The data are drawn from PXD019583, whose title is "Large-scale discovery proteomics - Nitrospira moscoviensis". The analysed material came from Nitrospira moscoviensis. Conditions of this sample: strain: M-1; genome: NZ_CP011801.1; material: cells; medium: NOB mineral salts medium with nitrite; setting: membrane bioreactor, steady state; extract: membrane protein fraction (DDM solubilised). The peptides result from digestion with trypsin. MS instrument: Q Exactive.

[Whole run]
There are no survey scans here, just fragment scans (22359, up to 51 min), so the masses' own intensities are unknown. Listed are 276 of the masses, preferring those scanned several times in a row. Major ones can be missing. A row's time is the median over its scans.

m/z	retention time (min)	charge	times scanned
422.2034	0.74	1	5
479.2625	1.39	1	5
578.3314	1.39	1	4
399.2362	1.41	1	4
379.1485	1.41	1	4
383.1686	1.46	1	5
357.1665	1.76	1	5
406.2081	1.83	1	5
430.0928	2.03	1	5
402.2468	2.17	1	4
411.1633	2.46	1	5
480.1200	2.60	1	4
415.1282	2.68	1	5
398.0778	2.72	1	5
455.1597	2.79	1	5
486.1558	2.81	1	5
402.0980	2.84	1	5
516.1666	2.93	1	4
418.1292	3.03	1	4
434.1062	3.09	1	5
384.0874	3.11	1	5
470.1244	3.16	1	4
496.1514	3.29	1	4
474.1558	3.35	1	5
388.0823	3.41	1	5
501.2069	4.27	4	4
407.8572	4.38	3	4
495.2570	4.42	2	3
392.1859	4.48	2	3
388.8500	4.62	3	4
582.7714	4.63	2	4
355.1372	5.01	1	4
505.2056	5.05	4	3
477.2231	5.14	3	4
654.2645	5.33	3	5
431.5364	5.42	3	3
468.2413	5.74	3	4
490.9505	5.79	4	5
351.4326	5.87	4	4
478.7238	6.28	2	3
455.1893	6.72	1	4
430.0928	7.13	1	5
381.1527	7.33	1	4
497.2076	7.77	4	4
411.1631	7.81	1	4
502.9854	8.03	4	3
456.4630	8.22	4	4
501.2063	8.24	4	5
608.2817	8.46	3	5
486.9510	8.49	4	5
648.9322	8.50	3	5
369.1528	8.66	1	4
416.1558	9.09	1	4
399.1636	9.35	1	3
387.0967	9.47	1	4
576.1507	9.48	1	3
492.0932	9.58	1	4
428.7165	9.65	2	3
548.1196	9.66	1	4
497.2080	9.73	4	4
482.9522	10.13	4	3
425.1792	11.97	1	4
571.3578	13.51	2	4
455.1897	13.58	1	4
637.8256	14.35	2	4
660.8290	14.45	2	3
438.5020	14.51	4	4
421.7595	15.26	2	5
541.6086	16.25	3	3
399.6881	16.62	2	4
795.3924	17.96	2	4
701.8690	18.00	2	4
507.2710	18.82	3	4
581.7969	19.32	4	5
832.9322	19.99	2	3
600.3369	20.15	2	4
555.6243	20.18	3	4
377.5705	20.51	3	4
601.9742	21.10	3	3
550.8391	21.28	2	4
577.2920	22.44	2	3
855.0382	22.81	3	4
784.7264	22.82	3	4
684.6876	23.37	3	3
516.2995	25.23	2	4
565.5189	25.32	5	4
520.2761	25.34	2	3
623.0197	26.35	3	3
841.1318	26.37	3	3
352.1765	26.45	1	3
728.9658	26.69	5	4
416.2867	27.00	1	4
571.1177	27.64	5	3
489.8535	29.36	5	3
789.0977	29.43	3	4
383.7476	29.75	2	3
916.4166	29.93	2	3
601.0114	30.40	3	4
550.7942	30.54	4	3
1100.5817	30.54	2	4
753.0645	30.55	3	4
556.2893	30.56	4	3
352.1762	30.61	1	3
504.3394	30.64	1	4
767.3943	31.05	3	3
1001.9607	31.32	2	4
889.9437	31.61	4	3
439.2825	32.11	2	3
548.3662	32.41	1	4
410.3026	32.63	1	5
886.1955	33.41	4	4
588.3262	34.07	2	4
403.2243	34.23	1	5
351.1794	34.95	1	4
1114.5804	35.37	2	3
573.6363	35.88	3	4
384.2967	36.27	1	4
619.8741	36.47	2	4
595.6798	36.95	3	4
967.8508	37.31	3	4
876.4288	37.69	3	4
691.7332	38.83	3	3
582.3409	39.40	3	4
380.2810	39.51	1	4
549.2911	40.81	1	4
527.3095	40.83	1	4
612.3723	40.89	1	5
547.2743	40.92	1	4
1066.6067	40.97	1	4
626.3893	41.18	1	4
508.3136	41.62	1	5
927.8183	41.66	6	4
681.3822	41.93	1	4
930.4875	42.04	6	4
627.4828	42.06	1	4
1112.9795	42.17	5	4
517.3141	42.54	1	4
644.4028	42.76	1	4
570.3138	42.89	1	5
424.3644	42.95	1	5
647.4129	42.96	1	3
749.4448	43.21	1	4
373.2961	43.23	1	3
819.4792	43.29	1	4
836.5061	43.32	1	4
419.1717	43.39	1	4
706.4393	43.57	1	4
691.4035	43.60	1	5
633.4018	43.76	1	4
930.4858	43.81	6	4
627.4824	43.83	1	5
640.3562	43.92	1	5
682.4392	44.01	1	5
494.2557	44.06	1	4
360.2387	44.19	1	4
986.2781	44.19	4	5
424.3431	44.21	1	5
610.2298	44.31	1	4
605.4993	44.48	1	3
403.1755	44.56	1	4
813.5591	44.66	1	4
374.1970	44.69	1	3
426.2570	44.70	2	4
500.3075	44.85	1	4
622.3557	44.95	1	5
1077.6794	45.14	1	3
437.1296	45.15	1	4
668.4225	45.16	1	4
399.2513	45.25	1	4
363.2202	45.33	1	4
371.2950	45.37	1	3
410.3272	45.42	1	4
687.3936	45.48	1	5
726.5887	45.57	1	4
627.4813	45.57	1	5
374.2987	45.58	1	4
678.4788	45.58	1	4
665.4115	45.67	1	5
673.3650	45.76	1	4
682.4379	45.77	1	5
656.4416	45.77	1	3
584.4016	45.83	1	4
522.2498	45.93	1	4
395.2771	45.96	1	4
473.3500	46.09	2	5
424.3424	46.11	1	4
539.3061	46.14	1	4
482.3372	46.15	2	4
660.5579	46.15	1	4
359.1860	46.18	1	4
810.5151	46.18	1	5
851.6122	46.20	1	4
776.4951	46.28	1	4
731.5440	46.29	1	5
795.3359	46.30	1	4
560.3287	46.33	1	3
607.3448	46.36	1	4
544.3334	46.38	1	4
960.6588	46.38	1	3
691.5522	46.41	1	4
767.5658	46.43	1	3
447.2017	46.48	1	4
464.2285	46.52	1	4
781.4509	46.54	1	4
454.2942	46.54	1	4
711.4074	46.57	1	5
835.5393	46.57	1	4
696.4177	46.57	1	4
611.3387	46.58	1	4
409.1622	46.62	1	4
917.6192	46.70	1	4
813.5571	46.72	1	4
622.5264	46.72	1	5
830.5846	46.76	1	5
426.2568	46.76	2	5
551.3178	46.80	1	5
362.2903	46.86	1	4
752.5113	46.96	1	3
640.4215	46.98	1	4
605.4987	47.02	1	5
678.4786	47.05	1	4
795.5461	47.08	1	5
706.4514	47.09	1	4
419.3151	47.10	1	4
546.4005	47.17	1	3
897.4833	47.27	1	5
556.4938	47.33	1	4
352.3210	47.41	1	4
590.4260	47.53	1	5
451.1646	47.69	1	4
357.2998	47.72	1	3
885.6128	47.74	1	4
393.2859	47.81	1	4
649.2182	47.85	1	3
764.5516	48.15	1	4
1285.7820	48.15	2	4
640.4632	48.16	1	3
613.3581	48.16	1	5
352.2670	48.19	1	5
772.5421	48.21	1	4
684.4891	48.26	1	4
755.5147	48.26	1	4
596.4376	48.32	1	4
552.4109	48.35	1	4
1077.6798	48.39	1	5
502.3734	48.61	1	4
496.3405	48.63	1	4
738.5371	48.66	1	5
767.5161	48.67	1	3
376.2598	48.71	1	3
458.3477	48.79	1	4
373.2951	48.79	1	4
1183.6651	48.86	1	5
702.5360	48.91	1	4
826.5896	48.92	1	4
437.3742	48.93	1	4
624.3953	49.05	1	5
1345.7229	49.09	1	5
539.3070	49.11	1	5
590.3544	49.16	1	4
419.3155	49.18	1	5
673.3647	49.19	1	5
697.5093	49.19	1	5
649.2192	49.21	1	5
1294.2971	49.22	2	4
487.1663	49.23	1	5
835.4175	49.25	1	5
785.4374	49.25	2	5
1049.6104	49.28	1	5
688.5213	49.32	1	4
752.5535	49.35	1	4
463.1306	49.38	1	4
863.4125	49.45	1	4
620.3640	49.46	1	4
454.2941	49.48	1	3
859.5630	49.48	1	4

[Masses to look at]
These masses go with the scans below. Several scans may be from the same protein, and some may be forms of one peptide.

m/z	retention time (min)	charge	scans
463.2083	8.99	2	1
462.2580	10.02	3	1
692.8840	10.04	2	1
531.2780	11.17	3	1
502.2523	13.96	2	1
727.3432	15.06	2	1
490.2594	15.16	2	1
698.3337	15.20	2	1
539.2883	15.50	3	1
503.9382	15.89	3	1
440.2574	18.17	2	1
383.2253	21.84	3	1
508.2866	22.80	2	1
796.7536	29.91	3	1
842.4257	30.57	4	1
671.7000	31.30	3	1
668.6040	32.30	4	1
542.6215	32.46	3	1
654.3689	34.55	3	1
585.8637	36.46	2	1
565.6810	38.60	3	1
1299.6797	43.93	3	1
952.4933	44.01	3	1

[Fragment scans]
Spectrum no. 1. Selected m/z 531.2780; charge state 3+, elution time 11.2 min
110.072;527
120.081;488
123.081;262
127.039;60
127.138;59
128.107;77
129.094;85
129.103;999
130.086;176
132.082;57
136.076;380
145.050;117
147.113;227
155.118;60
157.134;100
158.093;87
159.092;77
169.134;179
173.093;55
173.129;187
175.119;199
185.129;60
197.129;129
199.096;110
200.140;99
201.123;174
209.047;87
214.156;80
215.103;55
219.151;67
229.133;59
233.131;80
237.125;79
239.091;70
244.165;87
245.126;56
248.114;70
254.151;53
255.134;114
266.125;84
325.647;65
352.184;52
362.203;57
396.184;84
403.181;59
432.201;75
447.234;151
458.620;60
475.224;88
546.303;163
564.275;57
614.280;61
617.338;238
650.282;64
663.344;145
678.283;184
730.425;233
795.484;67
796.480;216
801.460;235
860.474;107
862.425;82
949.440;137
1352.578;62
Proposed peptides:
1. M[+15.9949]QHAGHIALAVNSAR: 0.99
From: histidine kinase (NITMOv2_1112, A0A0K2G9B4)
Peak annotations:
mz,ion
110.072,imm H
158.093,y1-NH3
175.119,y1
229.133,y2-NH3
266.125,HAG internal
396.184,b7++
447.234,y4
546.303,y5
614.280,b6-CH4SO
617.338,y6
650.282,a6
678.283,b6
730.425,y7
801.460,y8

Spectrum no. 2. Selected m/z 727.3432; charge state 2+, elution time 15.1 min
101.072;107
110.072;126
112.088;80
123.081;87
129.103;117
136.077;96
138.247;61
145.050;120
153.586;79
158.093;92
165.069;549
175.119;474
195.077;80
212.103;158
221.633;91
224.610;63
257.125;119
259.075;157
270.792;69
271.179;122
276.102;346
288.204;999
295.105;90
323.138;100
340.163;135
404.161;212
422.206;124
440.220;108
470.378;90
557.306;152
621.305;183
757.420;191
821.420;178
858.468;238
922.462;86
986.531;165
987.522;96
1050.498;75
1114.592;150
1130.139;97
Proposed peptides:
1. M[+15.9949]QQQTSIAM[+15.9949]DIR: 0.99
From: Putative RsbT co-antagonist protein rsbRA (NITMOv2_2687, A0A0K2GE18)
Peak annotations:
mz,ion
101.072,imm Q
112.088,imm R-NH3
158.093,y1-NH3
175.119,y1
212.103,b2-CH4SO
257.125,QQ internal
259.075,b2-NH3
271.179,y2-NH3
276.102,b2
288.204,y2
340.163,b3-CH4SO
404.161,b3
557.306,y5-CH4SO
621.305,y5
757.420,y7-CH4SO
821.420,y7
858.468,y8-CH4SO
922.462,y8
986.531,y9-CH4SO
1114.592,y10-CH4SO

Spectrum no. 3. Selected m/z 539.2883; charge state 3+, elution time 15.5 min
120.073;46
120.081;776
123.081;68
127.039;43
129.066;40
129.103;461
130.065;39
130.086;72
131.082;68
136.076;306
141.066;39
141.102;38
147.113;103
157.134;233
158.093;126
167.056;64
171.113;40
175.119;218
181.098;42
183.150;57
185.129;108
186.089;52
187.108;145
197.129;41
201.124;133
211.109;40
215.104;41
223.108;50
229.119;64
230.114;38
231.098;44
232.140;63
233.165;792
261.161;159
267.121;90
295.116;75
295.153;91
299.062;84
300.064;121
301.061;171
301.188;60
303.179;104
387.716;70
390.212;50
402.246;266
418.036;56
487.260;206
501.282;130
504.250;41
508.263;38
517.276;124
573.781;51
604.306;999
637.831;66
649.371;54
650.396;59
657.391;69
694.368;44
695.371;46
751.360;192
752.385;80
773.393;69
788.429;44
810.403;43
Proposed peptides:
1. DLLKEQDLRDQSR: 0.90
From: Putative RsbT co-antagonist protein rsbRA (NITMOv2_2687, A0A0K2GE18)
Peak annotations:
mz,ion
158.093,y1-NH3
175.119,y1
201.124,a2
211.109,b2-H2O
229.119,b2
387.716,y6++
390.212,y3
573.781,y9++
637.831,y10++
694.368,y11++

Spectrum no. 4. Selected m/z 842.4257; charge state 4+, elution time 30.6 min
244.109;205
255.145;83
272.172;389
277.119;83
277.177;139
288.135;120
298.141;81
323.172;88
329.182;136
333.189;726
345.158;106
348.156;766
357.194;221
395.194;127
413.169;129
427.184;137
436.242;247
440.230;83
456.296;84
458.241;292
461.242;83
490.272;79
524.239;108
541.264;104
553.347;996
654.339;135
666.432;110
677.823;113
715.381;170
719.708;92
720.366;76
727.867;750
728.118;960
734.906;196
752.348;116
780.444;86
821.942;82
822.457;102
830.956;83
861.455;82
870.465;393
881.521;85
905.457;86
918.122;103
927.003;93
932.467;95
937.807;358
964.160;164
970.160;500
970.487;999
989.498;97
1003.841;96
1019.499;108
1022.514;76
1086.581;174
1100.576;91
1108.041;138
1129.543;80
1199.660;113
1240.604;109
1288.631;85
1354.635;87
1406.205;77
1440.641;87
Proposed peptides:
1. LGWTPPAEEVEISSSQADNLRVDRPLGDTGR with an M+1 precursor: 0.90
From: HEAT repeat domain-containing protein (NITMOv2_4500, A0A0K2GJ22)
Peak annotations:
mz,ion
298.141,PAE internal
333.189,y3
345.158,GWT internal
357.194,b3
395.194,PPAE internal
427.184,PAEE internal
436.242,y8++
440.230,b4-H2O
458.241,b4
490.272,y13+++
524.239,PPAEE internal
541.264,PLGDTG internal
715.381,y7
719.708,y20+++
734.906,y13++
905.457,y25+++
937.807,y26+++
970.160,y27+++
970.487,y18-NH3++
1003.841,y28+++
1022.514,y19++
1406.205,y26++

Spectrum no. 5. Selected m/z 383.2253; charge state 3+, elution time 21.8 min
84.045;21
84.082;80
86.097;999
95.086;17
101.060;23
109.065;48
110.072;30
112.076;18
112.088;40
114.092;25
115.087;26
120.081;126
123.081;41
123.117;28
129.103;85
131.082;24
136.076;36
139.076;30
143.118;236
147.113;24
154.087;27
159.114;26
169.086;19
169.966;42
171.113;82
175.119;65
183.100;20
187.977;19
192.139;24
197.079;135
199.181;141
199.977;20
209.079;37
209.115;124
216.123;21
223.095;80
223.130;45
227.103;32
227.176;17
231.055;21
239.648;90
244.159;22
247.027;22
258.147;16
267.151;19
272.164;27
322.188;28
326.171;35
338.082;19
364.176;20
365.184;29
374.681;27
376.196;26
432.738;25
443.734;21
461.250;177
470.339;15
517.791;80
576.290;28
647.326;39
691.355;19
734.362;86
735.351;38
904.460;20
Proposed peptides:
1. ILGLSADRFR: 0.99
From: histidine kinase (NITMOv2_1112, A0A0K2G9B4)
Peak annotations:
mz,ion
86.097,imm L/I
112.088,imm R-NH3
120.081,imm F
143.118,LG-CO internal
171.113,LG internal
175.119,y1
199.181,a2
227.176,b2
239.648,y3++
258.147,GLS internal
322.188,y2
376.196,y6++
432.738,y7++
461.250,y8++
517.791,y9++
576.290,y4-NH3
647.326,y5-NH3
734.362,y6-NH3
904.460,y8-NH3

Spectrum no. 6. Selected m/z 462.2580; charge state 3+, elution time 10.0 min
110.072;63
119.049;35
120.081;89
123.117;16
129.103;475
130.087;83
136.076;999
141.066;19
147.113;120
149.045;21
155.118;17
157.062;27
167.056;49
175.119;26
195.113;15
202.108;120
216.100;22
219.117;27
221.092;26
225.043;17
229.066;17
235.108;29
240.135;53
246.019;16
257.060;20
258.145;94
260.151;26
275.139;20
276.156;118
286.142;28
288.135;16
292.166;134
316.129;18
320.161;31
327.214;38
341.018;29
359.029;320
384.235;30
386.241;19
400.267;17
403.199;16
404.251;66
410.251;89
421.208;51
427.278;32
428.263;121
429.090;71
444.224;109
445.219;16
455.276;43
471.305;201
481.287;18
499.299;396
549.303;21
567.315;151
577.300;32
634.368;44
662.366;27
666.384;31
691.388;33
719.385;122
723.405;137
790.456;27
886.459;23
Proposed peptides:
1. RVATAYGVYKEK: 0.99
From: thioredoxin-dependent peroxiredoxin (bcp, A0A0K2GAH9)
Peak annotations:
mz,ion
129.103,y1-H2O
130.087,y1-NH3
136.076,imm Y
147.113,y1
221.092,YG internal
235.108,AY internal
258.145,y2-H2O
276.156,y2
292.166,YK internal
320.161,YGV internal
327.214,b3
386.241,y3-H2O
400.267,a4
403.199,YKE-H2O internal
404.251,y3
410.251,b4-H2O
421.208,YKE internal
428.263,b4
471.305,a5
481.287,b5-H2O
499.299,b5
549.303,y4-H2O
567.315,y4
634.368,a6
662.366,b6
666.384,y5
691.388,a7
719.385,b7
723.405,y6

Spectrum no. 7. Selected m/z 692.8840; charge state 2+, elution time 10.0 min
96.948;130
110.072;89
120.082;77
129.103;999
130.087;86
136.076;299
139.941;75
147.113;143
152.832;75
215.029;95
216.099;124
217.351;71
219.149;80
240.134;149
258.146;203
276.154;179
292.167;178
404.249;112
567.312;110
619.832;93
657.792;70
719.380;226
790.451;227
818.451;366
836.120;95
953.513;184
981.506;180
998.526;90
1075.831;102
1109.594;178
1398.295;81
The same neutral mass as scan 6, in a different charge state and at about the same time. Recurring here: scan 6's b7, y1, y2, y3 and y4.
Proposed peptides:
1. RVATAYGVYKEK: 0.90
From: thioredoxin-dependent peroxiredoxin (bcp, A0A0K2GAH9)
Peak annotations:
mz,ion
129.103,y1-H2O
130.087,y1-NH3
136.076,imm Y
147.113,y1
258.146,y2-H2O
276.154,y2
292.167,YK internal
404.249,y3
567.312,y4
619.832,b11++
719.380,b7
790.451,a8
818.451,b8
953.513,a9
981.506,b9

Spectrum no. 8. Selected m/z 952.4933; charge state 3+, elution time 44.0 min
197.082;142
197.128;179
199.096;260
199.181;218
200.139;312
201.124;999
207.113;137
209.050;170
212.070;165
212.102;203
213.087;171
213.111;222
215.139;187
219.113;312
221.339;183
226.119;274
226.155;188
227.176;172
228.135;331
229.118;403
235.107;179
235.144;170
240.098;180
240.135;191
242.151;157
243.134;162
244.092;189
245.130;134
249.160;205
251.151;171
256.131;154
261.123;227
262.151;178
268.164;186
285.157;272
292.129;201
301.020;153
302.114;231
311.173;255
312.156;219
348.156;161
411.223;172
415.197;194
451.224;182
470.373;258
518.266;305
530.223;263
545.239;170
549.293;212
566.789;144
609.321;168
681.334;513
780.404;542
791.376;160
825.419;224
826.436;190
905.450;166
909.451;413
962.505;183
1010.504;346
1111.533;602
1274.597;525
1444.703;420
Proposed peptides:
1. DLWDLTVLLDNLGLYTTEVYQQSR: 0.99
From: Putative RsbT co-antagonist protein rsbRA (NITMOv2_2687, A0A0K2GE18)
Peak annotations:
mz,ion
201.124,a2
229.118,b2
262.151,y2
285.157,NLG internal
415.197,b3
518.266,y4
530.223,b4
681.334,y5
780.404,y6
825.419,b7-H2O
909.451,y7
1010.504,y8
1111.533,y9
1274.597,y10
1444.703,y12

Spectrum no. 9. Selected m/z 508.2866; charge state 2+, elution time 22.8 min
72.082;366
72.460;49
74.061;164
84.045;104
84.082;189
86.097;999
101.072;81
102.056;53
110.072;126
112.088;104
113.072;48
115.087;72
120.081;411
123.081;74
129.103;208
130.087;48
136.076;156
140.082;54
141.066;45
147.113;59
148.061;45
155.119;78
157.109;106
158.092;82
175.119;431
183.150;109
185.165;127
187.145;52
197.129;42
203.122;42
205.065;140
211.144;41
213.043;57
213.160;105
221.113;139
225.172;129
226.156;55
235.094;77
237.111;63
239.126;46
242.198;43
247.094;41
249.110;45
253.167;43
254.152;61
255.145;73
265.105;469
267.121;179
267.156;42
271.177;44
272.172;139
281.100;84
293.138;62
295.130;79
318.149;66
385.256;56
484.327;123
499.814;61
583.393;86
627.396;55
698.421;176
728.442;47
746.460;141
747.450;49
Proposed peptides:
1. M[+15.9949]GLDVVIPR: 0.99
From: Coproporphyrinogen III oxidase (hemY, A0A0K2G9A8)
Peak annotations:
mz,ion
72.082,imm V
86.097,imm L/I
112.088,imm R-NH3
141.066,b2-CH4SO
157.109,y1-H2O
158.092,y1-NH3
175.119,y1
205.065,b2
254.152,b3-CH4SO
255.145,y2-NH3
272.172,y2
318.149,b3
385.256,y3
484.327,y4
583.393,y5
698.421,y6

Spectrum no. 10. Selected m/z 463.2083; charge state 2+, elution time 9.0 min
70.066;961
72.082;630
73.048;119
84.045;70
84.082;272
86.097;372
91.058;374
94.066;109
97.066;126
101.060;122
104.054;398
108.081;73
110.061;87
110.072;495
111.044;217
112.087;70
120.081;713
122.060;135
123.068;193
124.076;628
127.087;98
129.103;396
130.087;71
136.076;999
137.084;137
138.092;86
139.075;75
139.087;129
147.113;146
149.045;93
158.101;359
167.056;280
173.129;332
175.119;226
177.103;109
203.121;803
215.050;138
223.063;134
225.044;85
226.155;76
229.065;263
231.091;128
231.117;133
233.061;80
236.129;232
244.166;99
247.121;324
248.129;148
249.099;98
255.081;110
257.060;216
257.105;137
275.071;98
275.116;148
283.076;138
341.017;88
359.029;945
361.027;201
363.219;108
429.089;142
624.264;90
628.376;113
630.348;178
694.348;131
Proposed peptides:
1. FGPSGDM[+15.9949]AK: 0.90
From: HEAT repeat domain-containing protein (NITMOv2_4500, A0A0K2GJ22)
Peak annotations:
mz,ion
70.066,imm P
84.082,imm K-NH3
104.054,imm M
120.081,imm F
129.103,y1-H2O
130.087,y1-NH3
147.113,y1
177.103,a2
624.264,y6

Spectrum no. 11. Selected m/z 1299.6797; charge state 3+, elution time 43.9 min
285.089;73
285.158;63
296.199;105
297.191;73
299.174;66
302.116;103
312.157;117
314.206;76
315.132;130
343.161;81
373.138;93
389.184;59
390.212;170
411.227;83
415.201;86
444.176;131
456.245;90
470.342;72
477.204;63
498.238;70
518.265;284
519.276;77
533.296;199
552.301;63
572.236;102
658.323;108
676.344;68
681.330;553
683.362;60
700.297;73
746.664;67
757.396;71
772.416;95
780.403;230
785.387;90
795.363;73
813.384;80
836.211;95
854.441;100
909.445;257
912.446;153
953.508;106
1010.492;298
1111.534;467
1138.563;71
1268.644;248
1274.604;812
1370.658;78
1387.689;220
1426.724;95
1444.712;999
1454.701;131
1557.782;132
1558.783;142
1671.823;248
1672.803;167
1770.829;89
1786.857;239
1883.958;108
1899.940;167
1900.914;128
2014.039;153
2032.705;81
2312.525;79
Proposed peptides:
1. GAEDAQQLVKDLWDLTVLLDNLGLYTTEVYQQSR with an M+2 precursor: 0.90
From: Putative RsbT co-antagonist protein rsbRA (NITMOv2_2687, A0A0K2GE18)
Peak annotations:
mz,ion
285.158,NLG internal
296.199,LTV-H2O internal
302.116,WD internal
314.206,LTV internal
315.132,DAQ internal
343.161,LDN internal
373.138,b4
390.212,y3
415.201,DLW internal
444.176,b5
456.245,LLDN internal
518.265,y4
572.236,b6
681.330,y5
700.297,b7
780.403,y6
785.387,b14++
795.363,b8-H2O
813.384,b8
909.445,y7
912.446,b9
1010.492,y8
1111.534,y9
1268.644,b12
1274.604,y10
1370.658,y11-NH3
1387.689,y11
1426.724,y12-H2O
1444.712,y12
1454.701,b13
1557.782,y13
1558.783,y13 isotope
1671.823,y14
1786.857,y15
1883.958,y32++
1899.940,y16

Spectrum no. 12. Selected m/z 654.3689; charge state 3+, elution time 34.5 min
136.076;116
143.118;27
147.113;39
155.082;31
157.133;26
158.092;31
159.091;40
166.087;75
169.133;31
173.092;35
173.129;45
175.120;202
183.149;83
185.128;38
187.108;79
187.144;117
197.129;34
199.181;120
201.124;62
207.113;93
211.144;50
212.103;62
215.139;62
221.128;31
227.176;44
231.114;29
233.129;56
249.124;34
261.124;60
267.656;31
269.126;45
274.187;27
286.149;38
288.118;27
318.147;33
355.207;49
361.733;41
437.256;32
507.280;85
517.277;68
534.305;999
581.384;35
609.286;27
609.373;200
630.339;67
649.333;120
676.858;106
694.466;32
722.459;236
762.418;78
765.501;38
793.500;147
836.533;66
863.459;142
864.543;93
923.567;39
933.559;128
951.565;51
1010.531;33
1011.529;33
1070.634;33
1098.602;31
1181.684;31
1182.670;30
Proposed peptides:
1. ERPILLAASFTIDPYVR: 0.99
From: Uncharacterized protein (NITMOv2_0210, A0A0K2G711)
Peak annotations:
mz,ion
136.076,imm Y
157.133,LA-CO internal
158.092,y1-NH3
175.120,y1
183.149,PI-CO internal
185.128,LA internal
187.144,TI-CO internal
197.129,TI-H2O internal
199.181,IL-CO internal
211.144,PI internal
215.139,TI internal
221.128,FT-CO internal
227.176,IL internal
231.114,FT-H2O internal
233.129,PY-CO internal
249.124,FT internal
261.124,PY internal
267.656,y4++
269.126,b2-NH3
274.187,y2
286.149,b2
355.207,a3
361.733,b6++
437.256,y3
517.277,y4-NH3
534.305,y4
609.373,b5
649.333,y5
676.858,y12++
694.466,a6
722.459,b6
762.418,y6
765.501,a7
793.500,b7
836.533,a8
863.459,y7
864.543,b8
923.567,a9
933.559,b9-H2O
951.565,b9
1010.531,y8
1011.529,y8 isotope
1181.684,b11-H2O
1182.670,b11-NH3

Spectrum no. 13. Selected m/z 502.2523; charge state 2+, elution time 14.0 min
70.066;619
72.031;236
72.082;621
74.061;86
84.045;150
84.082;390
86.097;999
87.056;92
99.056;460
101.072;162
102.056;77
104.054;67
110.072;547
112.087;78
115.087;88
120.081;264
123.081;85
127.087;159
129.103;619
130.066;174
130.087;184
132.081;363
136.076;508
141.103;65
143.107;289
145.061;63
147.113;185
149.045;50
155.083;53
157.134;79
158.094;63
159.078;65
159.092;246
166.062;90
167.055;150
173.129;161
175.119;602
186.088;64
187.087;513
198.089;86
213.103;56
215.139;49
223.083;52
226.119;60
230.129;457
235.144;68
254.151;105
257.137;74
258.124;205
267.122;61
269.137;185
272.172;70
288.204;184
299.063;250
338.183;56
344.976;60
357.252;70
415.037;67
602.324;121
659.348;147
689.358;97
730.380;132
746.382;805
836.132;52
Proposed peptides:
1. AWGSGQEIR: 0.99
From: Uncharacterized protein (NITMOv2_0210, A0A0K2G711)
Peak annotations:
mz,ion
84.045,imm E-H2O
86.097,imm L/I
101.072,imm Q
102.056,imm E
112.087,imm R-NH3
158.094,y1-NH3
159.092,imm W
175.119,y1
230.129,a2
258.124,b2
288.204,y2
602.324,y5
689.358,y6
746.382,y7

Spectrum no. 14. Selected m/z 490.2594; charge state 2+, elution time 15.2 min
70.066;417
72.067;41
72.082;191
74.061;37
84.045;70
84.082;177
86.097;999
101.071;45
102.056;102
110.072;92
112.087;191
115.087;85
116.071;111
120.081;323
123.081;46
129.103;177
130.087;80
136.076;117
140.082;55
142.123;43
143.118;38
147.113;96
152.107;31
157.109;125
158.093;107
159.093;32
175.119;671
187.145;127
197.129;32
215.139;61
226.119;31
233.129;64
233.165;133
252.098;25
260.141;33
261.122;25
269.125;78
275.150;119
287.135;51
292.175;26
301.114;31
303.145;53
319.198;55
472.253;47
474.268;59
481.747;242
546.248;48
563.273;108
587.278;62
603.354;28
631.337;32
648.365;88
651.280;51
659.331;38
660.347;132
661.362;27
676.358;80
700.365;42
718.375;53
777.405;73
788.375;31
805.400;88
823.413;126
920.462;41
Proposed peptides:
1. RYWGIER: 0.99
From: thioredoxin-dependent peroxiredoxin (bcp, A0A0K2GAH9)
Peak annotations:
mz,ion
84.045,imm E-H2O
86.097,imm L/I
102.056,imm E
112.087,imm R-NH3
136.076,imm Y
157.109,y1-H2O
158.093,y1-NH3
159.093,imm W
175.119,y1
287.135,y2-NH3
292.175,a2
303.145,b2-NH3
474.268,y4
481.747,precursor-NH3++
546.248,b4-NH3
563.273,b4
648.365,a5
659.331,b5-NH3
660.347,y5
676.358,b5
777.405,a6
788.375,b6-NH3
805.400,b6
823.413,y6

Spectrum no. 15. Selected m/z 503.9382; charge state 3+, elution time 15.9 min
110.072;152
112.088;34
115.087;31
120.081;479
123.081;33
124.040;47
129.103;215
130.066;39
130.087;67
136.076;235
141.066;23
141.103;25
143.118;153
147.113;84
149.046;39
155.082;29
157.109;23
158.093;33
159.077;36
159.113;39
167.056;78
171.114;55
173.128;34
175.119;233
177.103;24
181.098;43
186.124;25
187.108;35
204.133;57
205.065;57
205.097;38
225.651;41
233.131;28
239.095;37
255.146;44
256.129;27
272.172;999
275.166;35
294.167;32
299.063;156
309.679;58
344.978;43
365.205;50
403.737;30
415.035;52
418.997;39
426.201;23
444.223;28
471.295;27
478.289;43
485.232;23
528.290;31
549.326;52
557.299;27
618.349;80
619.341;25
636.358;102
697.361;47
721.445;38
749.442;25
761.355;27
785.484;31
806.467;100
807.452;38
Proposed peptides:
1. RHAIASLGM[+15.9949]IGDPR: 0.99
From: HEAT repeat domain-containing protein (NITMOv2_4500, A0A0K2GJ22)
Peak annotations:
mz,ion
110.072,imm H
112.088,imm R-NH3
141.066,AS-H2O internal
143.118,LG-CO internal
157.109,y1-H2O
158.093,y1-NH3
159.077,AS internal
171.114,LG internal
175.119,y1
205.065,GM[+15.9949] internal
255.146,y2-NH3
272.172,y2
275.166,b5++
294.167,b2
309.679,b6-H2O++
365.205,b3
403.737,b8++
444.223,y4
478.289,b4
549.326,b5
557.299,y5
618.349,b6-H2O
636.358,b6
697.361,y7-CH4SO
721.445,a7
749.442,b7
761.355,y7
806.467,b8

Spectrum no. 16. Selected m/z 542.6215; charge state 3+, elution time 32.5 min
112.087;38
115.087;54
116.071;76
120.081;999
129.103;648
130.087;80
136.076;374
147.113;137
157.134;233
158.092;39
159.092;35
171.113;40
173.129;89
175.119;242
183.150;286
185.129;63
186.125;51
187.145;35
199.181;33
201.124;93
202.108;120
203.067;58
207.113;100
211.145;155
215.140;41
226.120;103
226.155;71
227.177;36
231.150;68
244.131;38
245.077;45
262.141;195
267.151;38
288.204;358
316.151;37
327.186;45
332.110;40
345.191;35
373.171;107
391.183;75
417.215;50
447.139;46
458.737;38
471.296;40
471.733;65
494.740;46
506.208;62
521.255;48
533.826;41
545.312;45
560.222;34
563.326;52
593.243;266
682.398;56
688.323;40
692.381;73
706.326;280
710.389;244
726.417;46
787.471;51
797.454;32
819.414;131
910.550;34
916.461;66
Proposed peptides:
1. KFSLSFPLLSDEDK: 0.99
From: thioredoxin-dependent peroxiredoxin (bcp, A0A0K2GAH9)
Peak annotations:
mz,ion
120.081,imm F
129.103,y1-H2O
130.087,y1-NH3
147.113,y1
173.129,SL-CO internal
183.150,PL-CO internal
199.181,LL-CO internal
201.124,SL internal
203.067,SD internal
211.145,PL internal
227.177,LL internal
244.131,y2-H2O
245.077,DE internal
262.141,y2
316.151,LSD internal
332.110,SDE internal
345.191,b3-H2O
373.171,y3-H2O
391.183,y3
447.139,SDED internal
458.737,y8++
471.296,FPLL internal
506.208,y4
545.312,b5-H2O
563.326,b5
593.243,y5
682.398,a6
688.323,y6-H2O
692.381,b6-H2O
706.326,y6
710.389,b6
819.414,y7
916.461,y8

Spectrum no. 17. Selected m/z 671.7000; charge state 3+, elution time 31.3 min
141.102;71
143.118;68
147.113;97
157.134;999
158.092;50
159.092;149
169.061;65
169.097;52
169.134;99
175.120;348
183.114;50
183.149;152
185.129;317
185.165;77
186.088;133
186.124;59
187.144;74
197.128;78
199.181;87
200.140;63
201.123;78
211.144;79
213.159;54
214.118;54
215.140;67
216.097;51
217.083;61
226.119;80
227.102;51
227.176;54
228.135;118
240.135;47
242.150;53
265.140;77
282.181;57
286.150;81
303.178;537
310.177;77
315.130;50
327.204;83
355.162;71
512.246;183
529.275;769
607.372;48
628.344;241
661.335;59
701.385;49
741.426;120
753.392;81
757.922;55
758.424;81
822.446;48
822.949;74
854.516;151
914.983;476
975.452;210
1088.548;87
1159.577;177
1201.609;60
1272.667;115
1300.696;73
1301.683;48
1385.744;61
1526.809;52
Proposed peptides:
1. AIGQELFREDLLVPEQR: 0.99
From: histidine kinase (NITMOv2_1112, A0A0K2G9B4)
Peak annotations:
mz,ion
157.134,a2
158.092,y1-NH3
169.134,VP-CO internal
175.120,y1
185.129,b2
185.165,LV-CO internal
186.088,GQ internal
197.128,VP internal
199.181,LL-CO internal
213.159,LV internal
227.102,PE internal
227.176,LL internal
242.150,b3
265.140,y4++
286.150,y2-NH3
303.178,y2
315.130,GQE internal
355.162,PEQ internal
512.246,y4-NH3
529.275,y4
628.344,y5
701.385,y11++
741.426,y6
757.922,y12++
758.424,y12++ isotope
822.446,y13++
822.949,y13++ isotope
854.516,y7
914.983,y15++
1159.577,b10
1272.667,b11
1385.744,b12

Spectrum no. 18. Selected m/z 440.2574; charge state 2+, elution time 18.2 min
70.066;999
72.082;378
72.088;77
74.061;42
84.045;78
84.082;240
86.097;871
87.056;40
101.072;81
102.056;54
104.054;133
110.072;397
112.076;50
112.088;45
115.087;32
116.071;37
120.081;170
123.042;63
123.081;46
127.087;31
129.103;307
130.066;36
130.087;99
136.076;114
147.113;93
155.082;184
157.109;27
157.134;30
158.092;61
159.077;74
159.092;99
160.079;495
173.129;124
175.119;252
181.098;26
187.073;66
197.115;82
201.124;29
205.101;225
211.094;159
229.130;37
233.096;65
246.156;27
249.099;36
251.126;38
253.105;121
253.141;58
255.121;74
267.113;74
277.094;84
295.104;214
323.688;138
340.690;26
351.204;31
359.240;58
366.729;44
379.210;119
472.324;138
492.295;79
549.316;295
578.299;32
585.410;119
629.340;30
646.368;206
Proposed peptides: no reliable match

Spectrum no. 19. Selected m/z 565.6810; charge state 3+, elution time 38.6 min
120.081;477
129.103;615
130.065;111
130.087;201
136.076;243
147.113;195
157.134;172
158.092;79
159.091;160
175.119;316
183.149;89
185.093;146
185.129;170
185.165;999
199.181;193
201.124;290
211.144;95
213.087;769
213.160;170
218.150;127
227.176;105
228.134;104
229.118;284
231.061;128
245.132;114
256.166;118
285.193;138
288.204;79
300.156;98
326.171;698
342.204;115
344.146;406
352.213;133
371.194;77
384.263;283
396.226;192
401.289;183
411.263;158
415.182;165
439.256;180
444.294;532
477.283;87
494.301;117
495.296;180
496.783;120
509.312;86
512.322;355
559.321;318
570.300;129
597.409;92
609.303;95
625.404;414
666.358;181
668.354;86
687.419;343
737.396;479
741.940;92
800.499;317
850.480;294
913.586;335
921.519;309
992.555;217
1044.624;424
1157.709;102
Proposed peptides:
1. VIPDLIMLLKDGVLR: 0.99
From: HEAT repeat domain-containing protein (NITMOv2_4500, A0A0K2GJ22)
Peak annotations:
mz,ion
158.092,y1-NH3
175.119,y1
185.165,a2
213.160,b2
288.204,y2
326.171,IPD internal
342.204,DLI internal
439.256,IPDL internal
444.294,y4
559.321,y5
570.300,PDLIM internal
687.419,y6
741.940,y13++
800.499,y7
913.586,y8
1044.624,y9
1157.709,y10

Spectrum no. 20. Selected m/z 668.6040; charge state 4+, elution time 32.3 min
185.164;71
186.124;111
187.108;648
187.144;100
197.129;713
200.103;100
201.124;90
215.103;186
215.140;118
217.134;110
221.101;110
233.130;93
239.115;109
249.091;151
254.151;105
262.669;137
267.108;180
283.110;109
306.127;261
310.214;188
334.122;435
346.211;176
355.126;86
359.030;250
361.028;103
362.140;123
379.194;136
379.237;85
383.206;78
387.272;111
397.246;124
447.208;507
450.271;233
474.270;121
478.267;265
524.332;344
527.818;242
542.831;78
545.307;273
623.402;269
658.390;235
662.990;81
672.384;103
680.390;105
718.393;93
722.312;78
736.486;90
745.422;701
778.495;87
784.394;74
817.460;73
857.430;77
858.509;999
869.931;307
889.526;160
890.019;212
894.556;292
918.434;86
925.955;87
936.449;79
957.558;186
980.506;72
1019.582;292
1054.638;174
Proposed peptides:
1. DVM[+15.9949]TGNPYSVRPETTLGTLVHVLR: 0.90
From: CBS domain-containing protein (NITMOv2_3859, A0A0K2GH30)
Peak annotations:
mz,ion
187.108,a2
215.103,b2
262.669,y4++
362.140,b3
383.206,RPE internal
387.272,y3
524.332,y4
623.402,y5
736.486,y6
889.526,y16++
894.556,y8
1019.582,y18++

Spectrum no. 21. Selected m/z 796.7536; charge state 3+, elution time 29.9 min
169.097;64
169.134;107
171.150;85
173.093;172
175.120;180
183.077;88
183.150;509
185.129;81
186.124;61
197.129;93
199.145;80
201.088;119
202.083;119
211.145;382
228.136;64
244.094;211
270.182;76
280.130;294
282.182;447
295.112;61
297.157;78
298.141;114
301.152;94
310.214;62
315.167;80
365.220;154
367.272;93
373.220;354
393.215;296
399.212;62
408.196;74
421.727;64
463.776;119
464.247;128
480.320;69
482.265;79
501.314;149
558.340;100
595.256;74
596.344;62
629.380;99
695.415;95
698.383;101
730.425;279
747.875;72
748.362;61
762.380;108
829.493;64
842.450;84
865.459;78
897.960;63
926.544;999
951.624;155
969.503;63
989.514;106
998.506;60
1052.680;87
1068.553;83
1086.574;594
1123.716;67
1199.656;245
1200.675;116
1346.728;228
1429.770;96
Proposed peptides:
1. EAPLAISNVM[+15.9949]FLC[+57.0215]PVTQKPTR: 0.99
From: Large ribosomal subunit protein uL24 (rplX, A0A0K2G9M7)
Peak annotations:
mz,ion
169.097,AP internal
169.134,PV-CO internal
173.093,a2
175.120,y1
183.077,b2-H2O
183.150,PL-CO internal
185.129,LA internal
197.129,PV internal
201.088,b2
202.083,SN internal
211.145,PL internal
280.130,b3-H2O
282.182,APL internal
295.112,M[+15.9949]F internal
297.157,ISN-H2O internal
298.141,b3
301.152,SNV internal
315.167,ISN internal
373.220,y3
393.215,b4-H2O
408.196,M[+15.9949]FL internal
463.776,y8++
464.247,b5-H2O
482.265,b5
501.314,y4
596.344,PLAISN internal
629.380,y5
730.425,y6
829.493,y7
926.544,y8
989.514,y17++
1068.553,y9-H2O
1086.574,y9
1199.656,y10
1346.728,y11
1429.770,y12-CH4SO
Probable co-eluting peptide: GDAVQATPVILTLAPK (2+), giving b3 244.094, y9 951.624, y10 1052.680, y11 1123.716

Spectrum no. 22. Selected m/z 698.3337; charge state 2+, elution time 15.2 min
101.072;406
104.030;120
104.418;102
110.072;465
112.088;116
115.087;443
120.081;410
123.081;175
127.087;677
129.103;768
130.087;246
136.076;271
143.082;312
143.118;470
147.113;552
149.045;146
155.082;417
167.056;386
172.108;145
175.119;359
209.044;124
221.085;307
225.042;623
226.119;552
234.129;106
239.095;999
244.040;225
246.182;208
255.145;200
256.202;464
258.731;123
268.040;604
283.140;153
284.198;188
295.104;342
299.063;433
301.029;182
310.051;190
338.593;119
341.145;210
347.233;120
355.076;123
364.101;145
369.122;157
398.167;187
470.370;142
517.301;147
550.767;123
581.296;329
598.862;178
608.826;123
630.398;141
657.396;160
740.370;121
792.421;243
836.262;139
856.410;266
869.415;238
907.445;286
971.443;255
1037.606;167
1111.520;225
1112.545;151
Proposed peptides:
1. AAGPQDFQSM[+15.9949]TVK: 0.99
From: CBS domain-containing protein (NITMOv2_3859, A0A0K2GH30)
Peak annotations:
mz,ion
101.072,imm Q
115.087,a2
120.081,imm F
129.103,y1-H2O
130.087,y1-NH3
143.082,b2
147.113,y1
172.108,a3
246.182,y2
347.233,y3
517.301,y5-CH4SO
581.296,y5
792.421,y7-CH4SO
856.410,y7
971.443,y8

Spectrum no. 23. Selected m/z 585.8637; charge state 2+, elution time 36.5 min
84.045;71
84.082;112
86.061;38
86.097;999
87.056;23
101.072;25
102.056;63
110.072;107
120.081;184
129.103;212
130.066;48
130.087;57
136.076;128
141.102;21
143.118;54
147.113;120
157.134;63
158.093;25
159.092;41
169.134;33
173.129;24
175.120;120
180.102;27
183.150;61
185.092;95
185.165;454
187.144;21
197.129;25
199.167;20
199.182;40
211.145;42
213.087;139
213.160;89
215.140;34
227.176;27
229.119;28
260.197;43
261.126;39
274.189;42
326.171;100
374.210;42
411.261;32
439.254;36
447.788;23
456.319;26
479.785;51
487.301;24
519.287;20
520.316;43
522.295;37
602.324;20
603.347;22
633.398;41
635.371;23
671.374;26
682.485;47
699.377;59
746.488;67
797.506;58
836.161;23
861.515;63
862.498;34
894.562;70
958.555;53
Relative to scan 19, this peptide measures about 524.31 Da lighter. Shared peaks include that scan's b2. Moved by the same mass, divided by the ion's charge: scan 19's y9 to 520.316 (y4 here), y10 to 633.398 (y5 here), y13++ to 479.785 (y8++ here).
Proposed peptides:
1. VIPDLIM[+15.9949]LLK: 0.99
From: HEAT repeat domain-containing protein (NITMOv2_4500, A0A0K2GJ22)
Peak annotations:
mz,ion
84.082,imm K-NH3
86.097,imm L/I
129.103,y1-H2O
130.087,y1-NH3
147.113,y1
183.150,IP-CO internal
185.092,PD-CO internal
185.165,a2
199.182,LI-CO internal
211.145,IP internal
213.087,PD internal
213.160,b2
227.176,LI internal
229.119,DL internal
260.197,y2
261.126,IM[+15.9949] internal
326.171,IPD internal
374.210,LIM[+15.9949] internal
439.254,IPDL internal
447.788,y8-CH4SO++
456.319,y4-CH4SO
479.785,y8++
520.316,y4
633.398,y5
682.485,y6-CH4SO
699.377,PDLIM[+15.9949]L internal
746.488,y6
861.515,y7
894.562,y8-CH4SO
958.555,y8

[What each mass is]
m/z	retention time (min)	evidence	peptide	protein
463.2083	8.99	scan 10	FGPSGDM[+15.9949]AK	HEAT repeat domain-containing protein (A0A0K2GJ22)
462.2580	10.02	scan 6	RVATAYGVYKEK	bcp
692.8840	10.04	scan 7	RVATAYGVYKEK	bcp
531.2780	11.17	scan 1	M[+15.9949]QHAGHIALAVNSAR	histidine kinase (A0A0K2G9B4)
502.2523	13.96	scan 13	AWGSGQEIR	Uncharacterized protein (A0A0K2G711)
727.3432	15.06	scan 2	M[+15.9949]QQQTSIAM[+15.9949]DIR	Putative RsbT co-antagonist protein rsbRA (A0A0K2GE18)
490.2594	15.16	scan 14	RYWGIER	bcp
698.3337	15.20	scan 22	AAGPQDFQSM[+15.9949]TVK	CBS domain-containing protein (A0A0K2GH30)
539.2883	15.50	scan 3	DLLKEQDLRDQSR	Putative RsbT co-antagonist protein rsbRA (A0A0K2GE18)
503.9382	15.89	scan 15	RHAIASLGM[+15.9949]IGDPR	HEAT repeat domain-containing protein (A0A0K2GJ22)
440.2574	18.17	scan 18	unlabelled	-
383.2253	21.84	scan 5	ILGLSADRFR	histidine kinase (A0A0K2G9B4)
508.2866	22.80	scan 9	M[+15.9949]GLDVVIPR	hemY
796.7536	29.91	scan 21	EAPLAISNVM[+15.9949]FLC[+57.0215]PVTQKPTR	rplX
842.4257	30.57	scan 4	LGWTPPAEEVEISSSQADNLRVDRPLGDTGR with an M+1 precursor	HEAT repeat domain-containing protein (A0A0K2GJ22)
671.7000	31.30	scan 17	AIGQELFREDLLVPEQR	histidine kinase (A0A0K2G9B4)
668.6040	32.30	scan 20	DVM[+15.9949]TGNPYSVRPETTLGTLVHVLR	CBS domain-containing protein (A0A0K2GH30)
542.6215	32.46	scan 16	KFSLSFPLLSDEDK	bcp
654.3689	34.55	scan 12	ERPILLAASFTIDPYVR	Uncharacterized protein (A0A0K2G711)
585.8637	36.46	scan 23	VIPDLIM[+15.9949]LLK	HEAT repeat domain-containing protein (A0A0K2GJ22)
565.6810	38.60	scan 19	VIPDLIMLLKDGVLR	HEAT repeat domain-containing protein (A0A0K2GJ22)
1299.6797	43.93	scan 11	GAEDAQQLVKDLWDLTVLLDNLGLYTTEVYQQSR with an M+2 precursor	Putative RsbT co-antagonist protein rsbRA (A0A0K2GE18)
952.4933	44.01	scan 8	DLWDLTVLLDNLGLYTTEVYQQSR	Putative RsbT co-antagonist protein rsbRA (A0A0K2GE18)

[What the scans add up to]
- Scans 1, 5 and 17: 3 peptides of histidine kinase (NITMOv2_1112, A0A0K2G9B4). These scans cover residues 173-204 and 462-471 of its 769 residues.
- Scans 2, 3, 8 and 11: 4 peptides of Putative RsbT co-antagonist protein rsbRA (NITMOv2_2687, A0A0K2GE18). These scans cover residues 1-12, 35-47 and 111-144 of its 284 residues.
- Scans 4, 10, 15, 19 and 23: 5 peptides of HEAT repeat domain-containing protein (NITMOv2_4500, A0A0K2GJ22). These scans cover residues 276-289, 337-351 and 413-452 of its 454 residues.
- Scans 6, 7, 14 and 16: 3 peptides of thioredoxin-dependent peroxiredoxin (bcp, A0A0K2GAH9). These scans cover residues 85-110 and 116-122 of its 155 residues.
- Scans 12 and 13: 2 peptides of Uncharacterized protein (NITMOv2_0210, A0A0K2G711). These scans cover residues 67-75 and 166-182 of its 381 residues.
- Scans 20 and 22: 2 peptides of CBS domain-containing protein (NITMOv2_3859, A0A0K2GH30). These scans cover residues 9-21 and 86-109 of its 147 residues.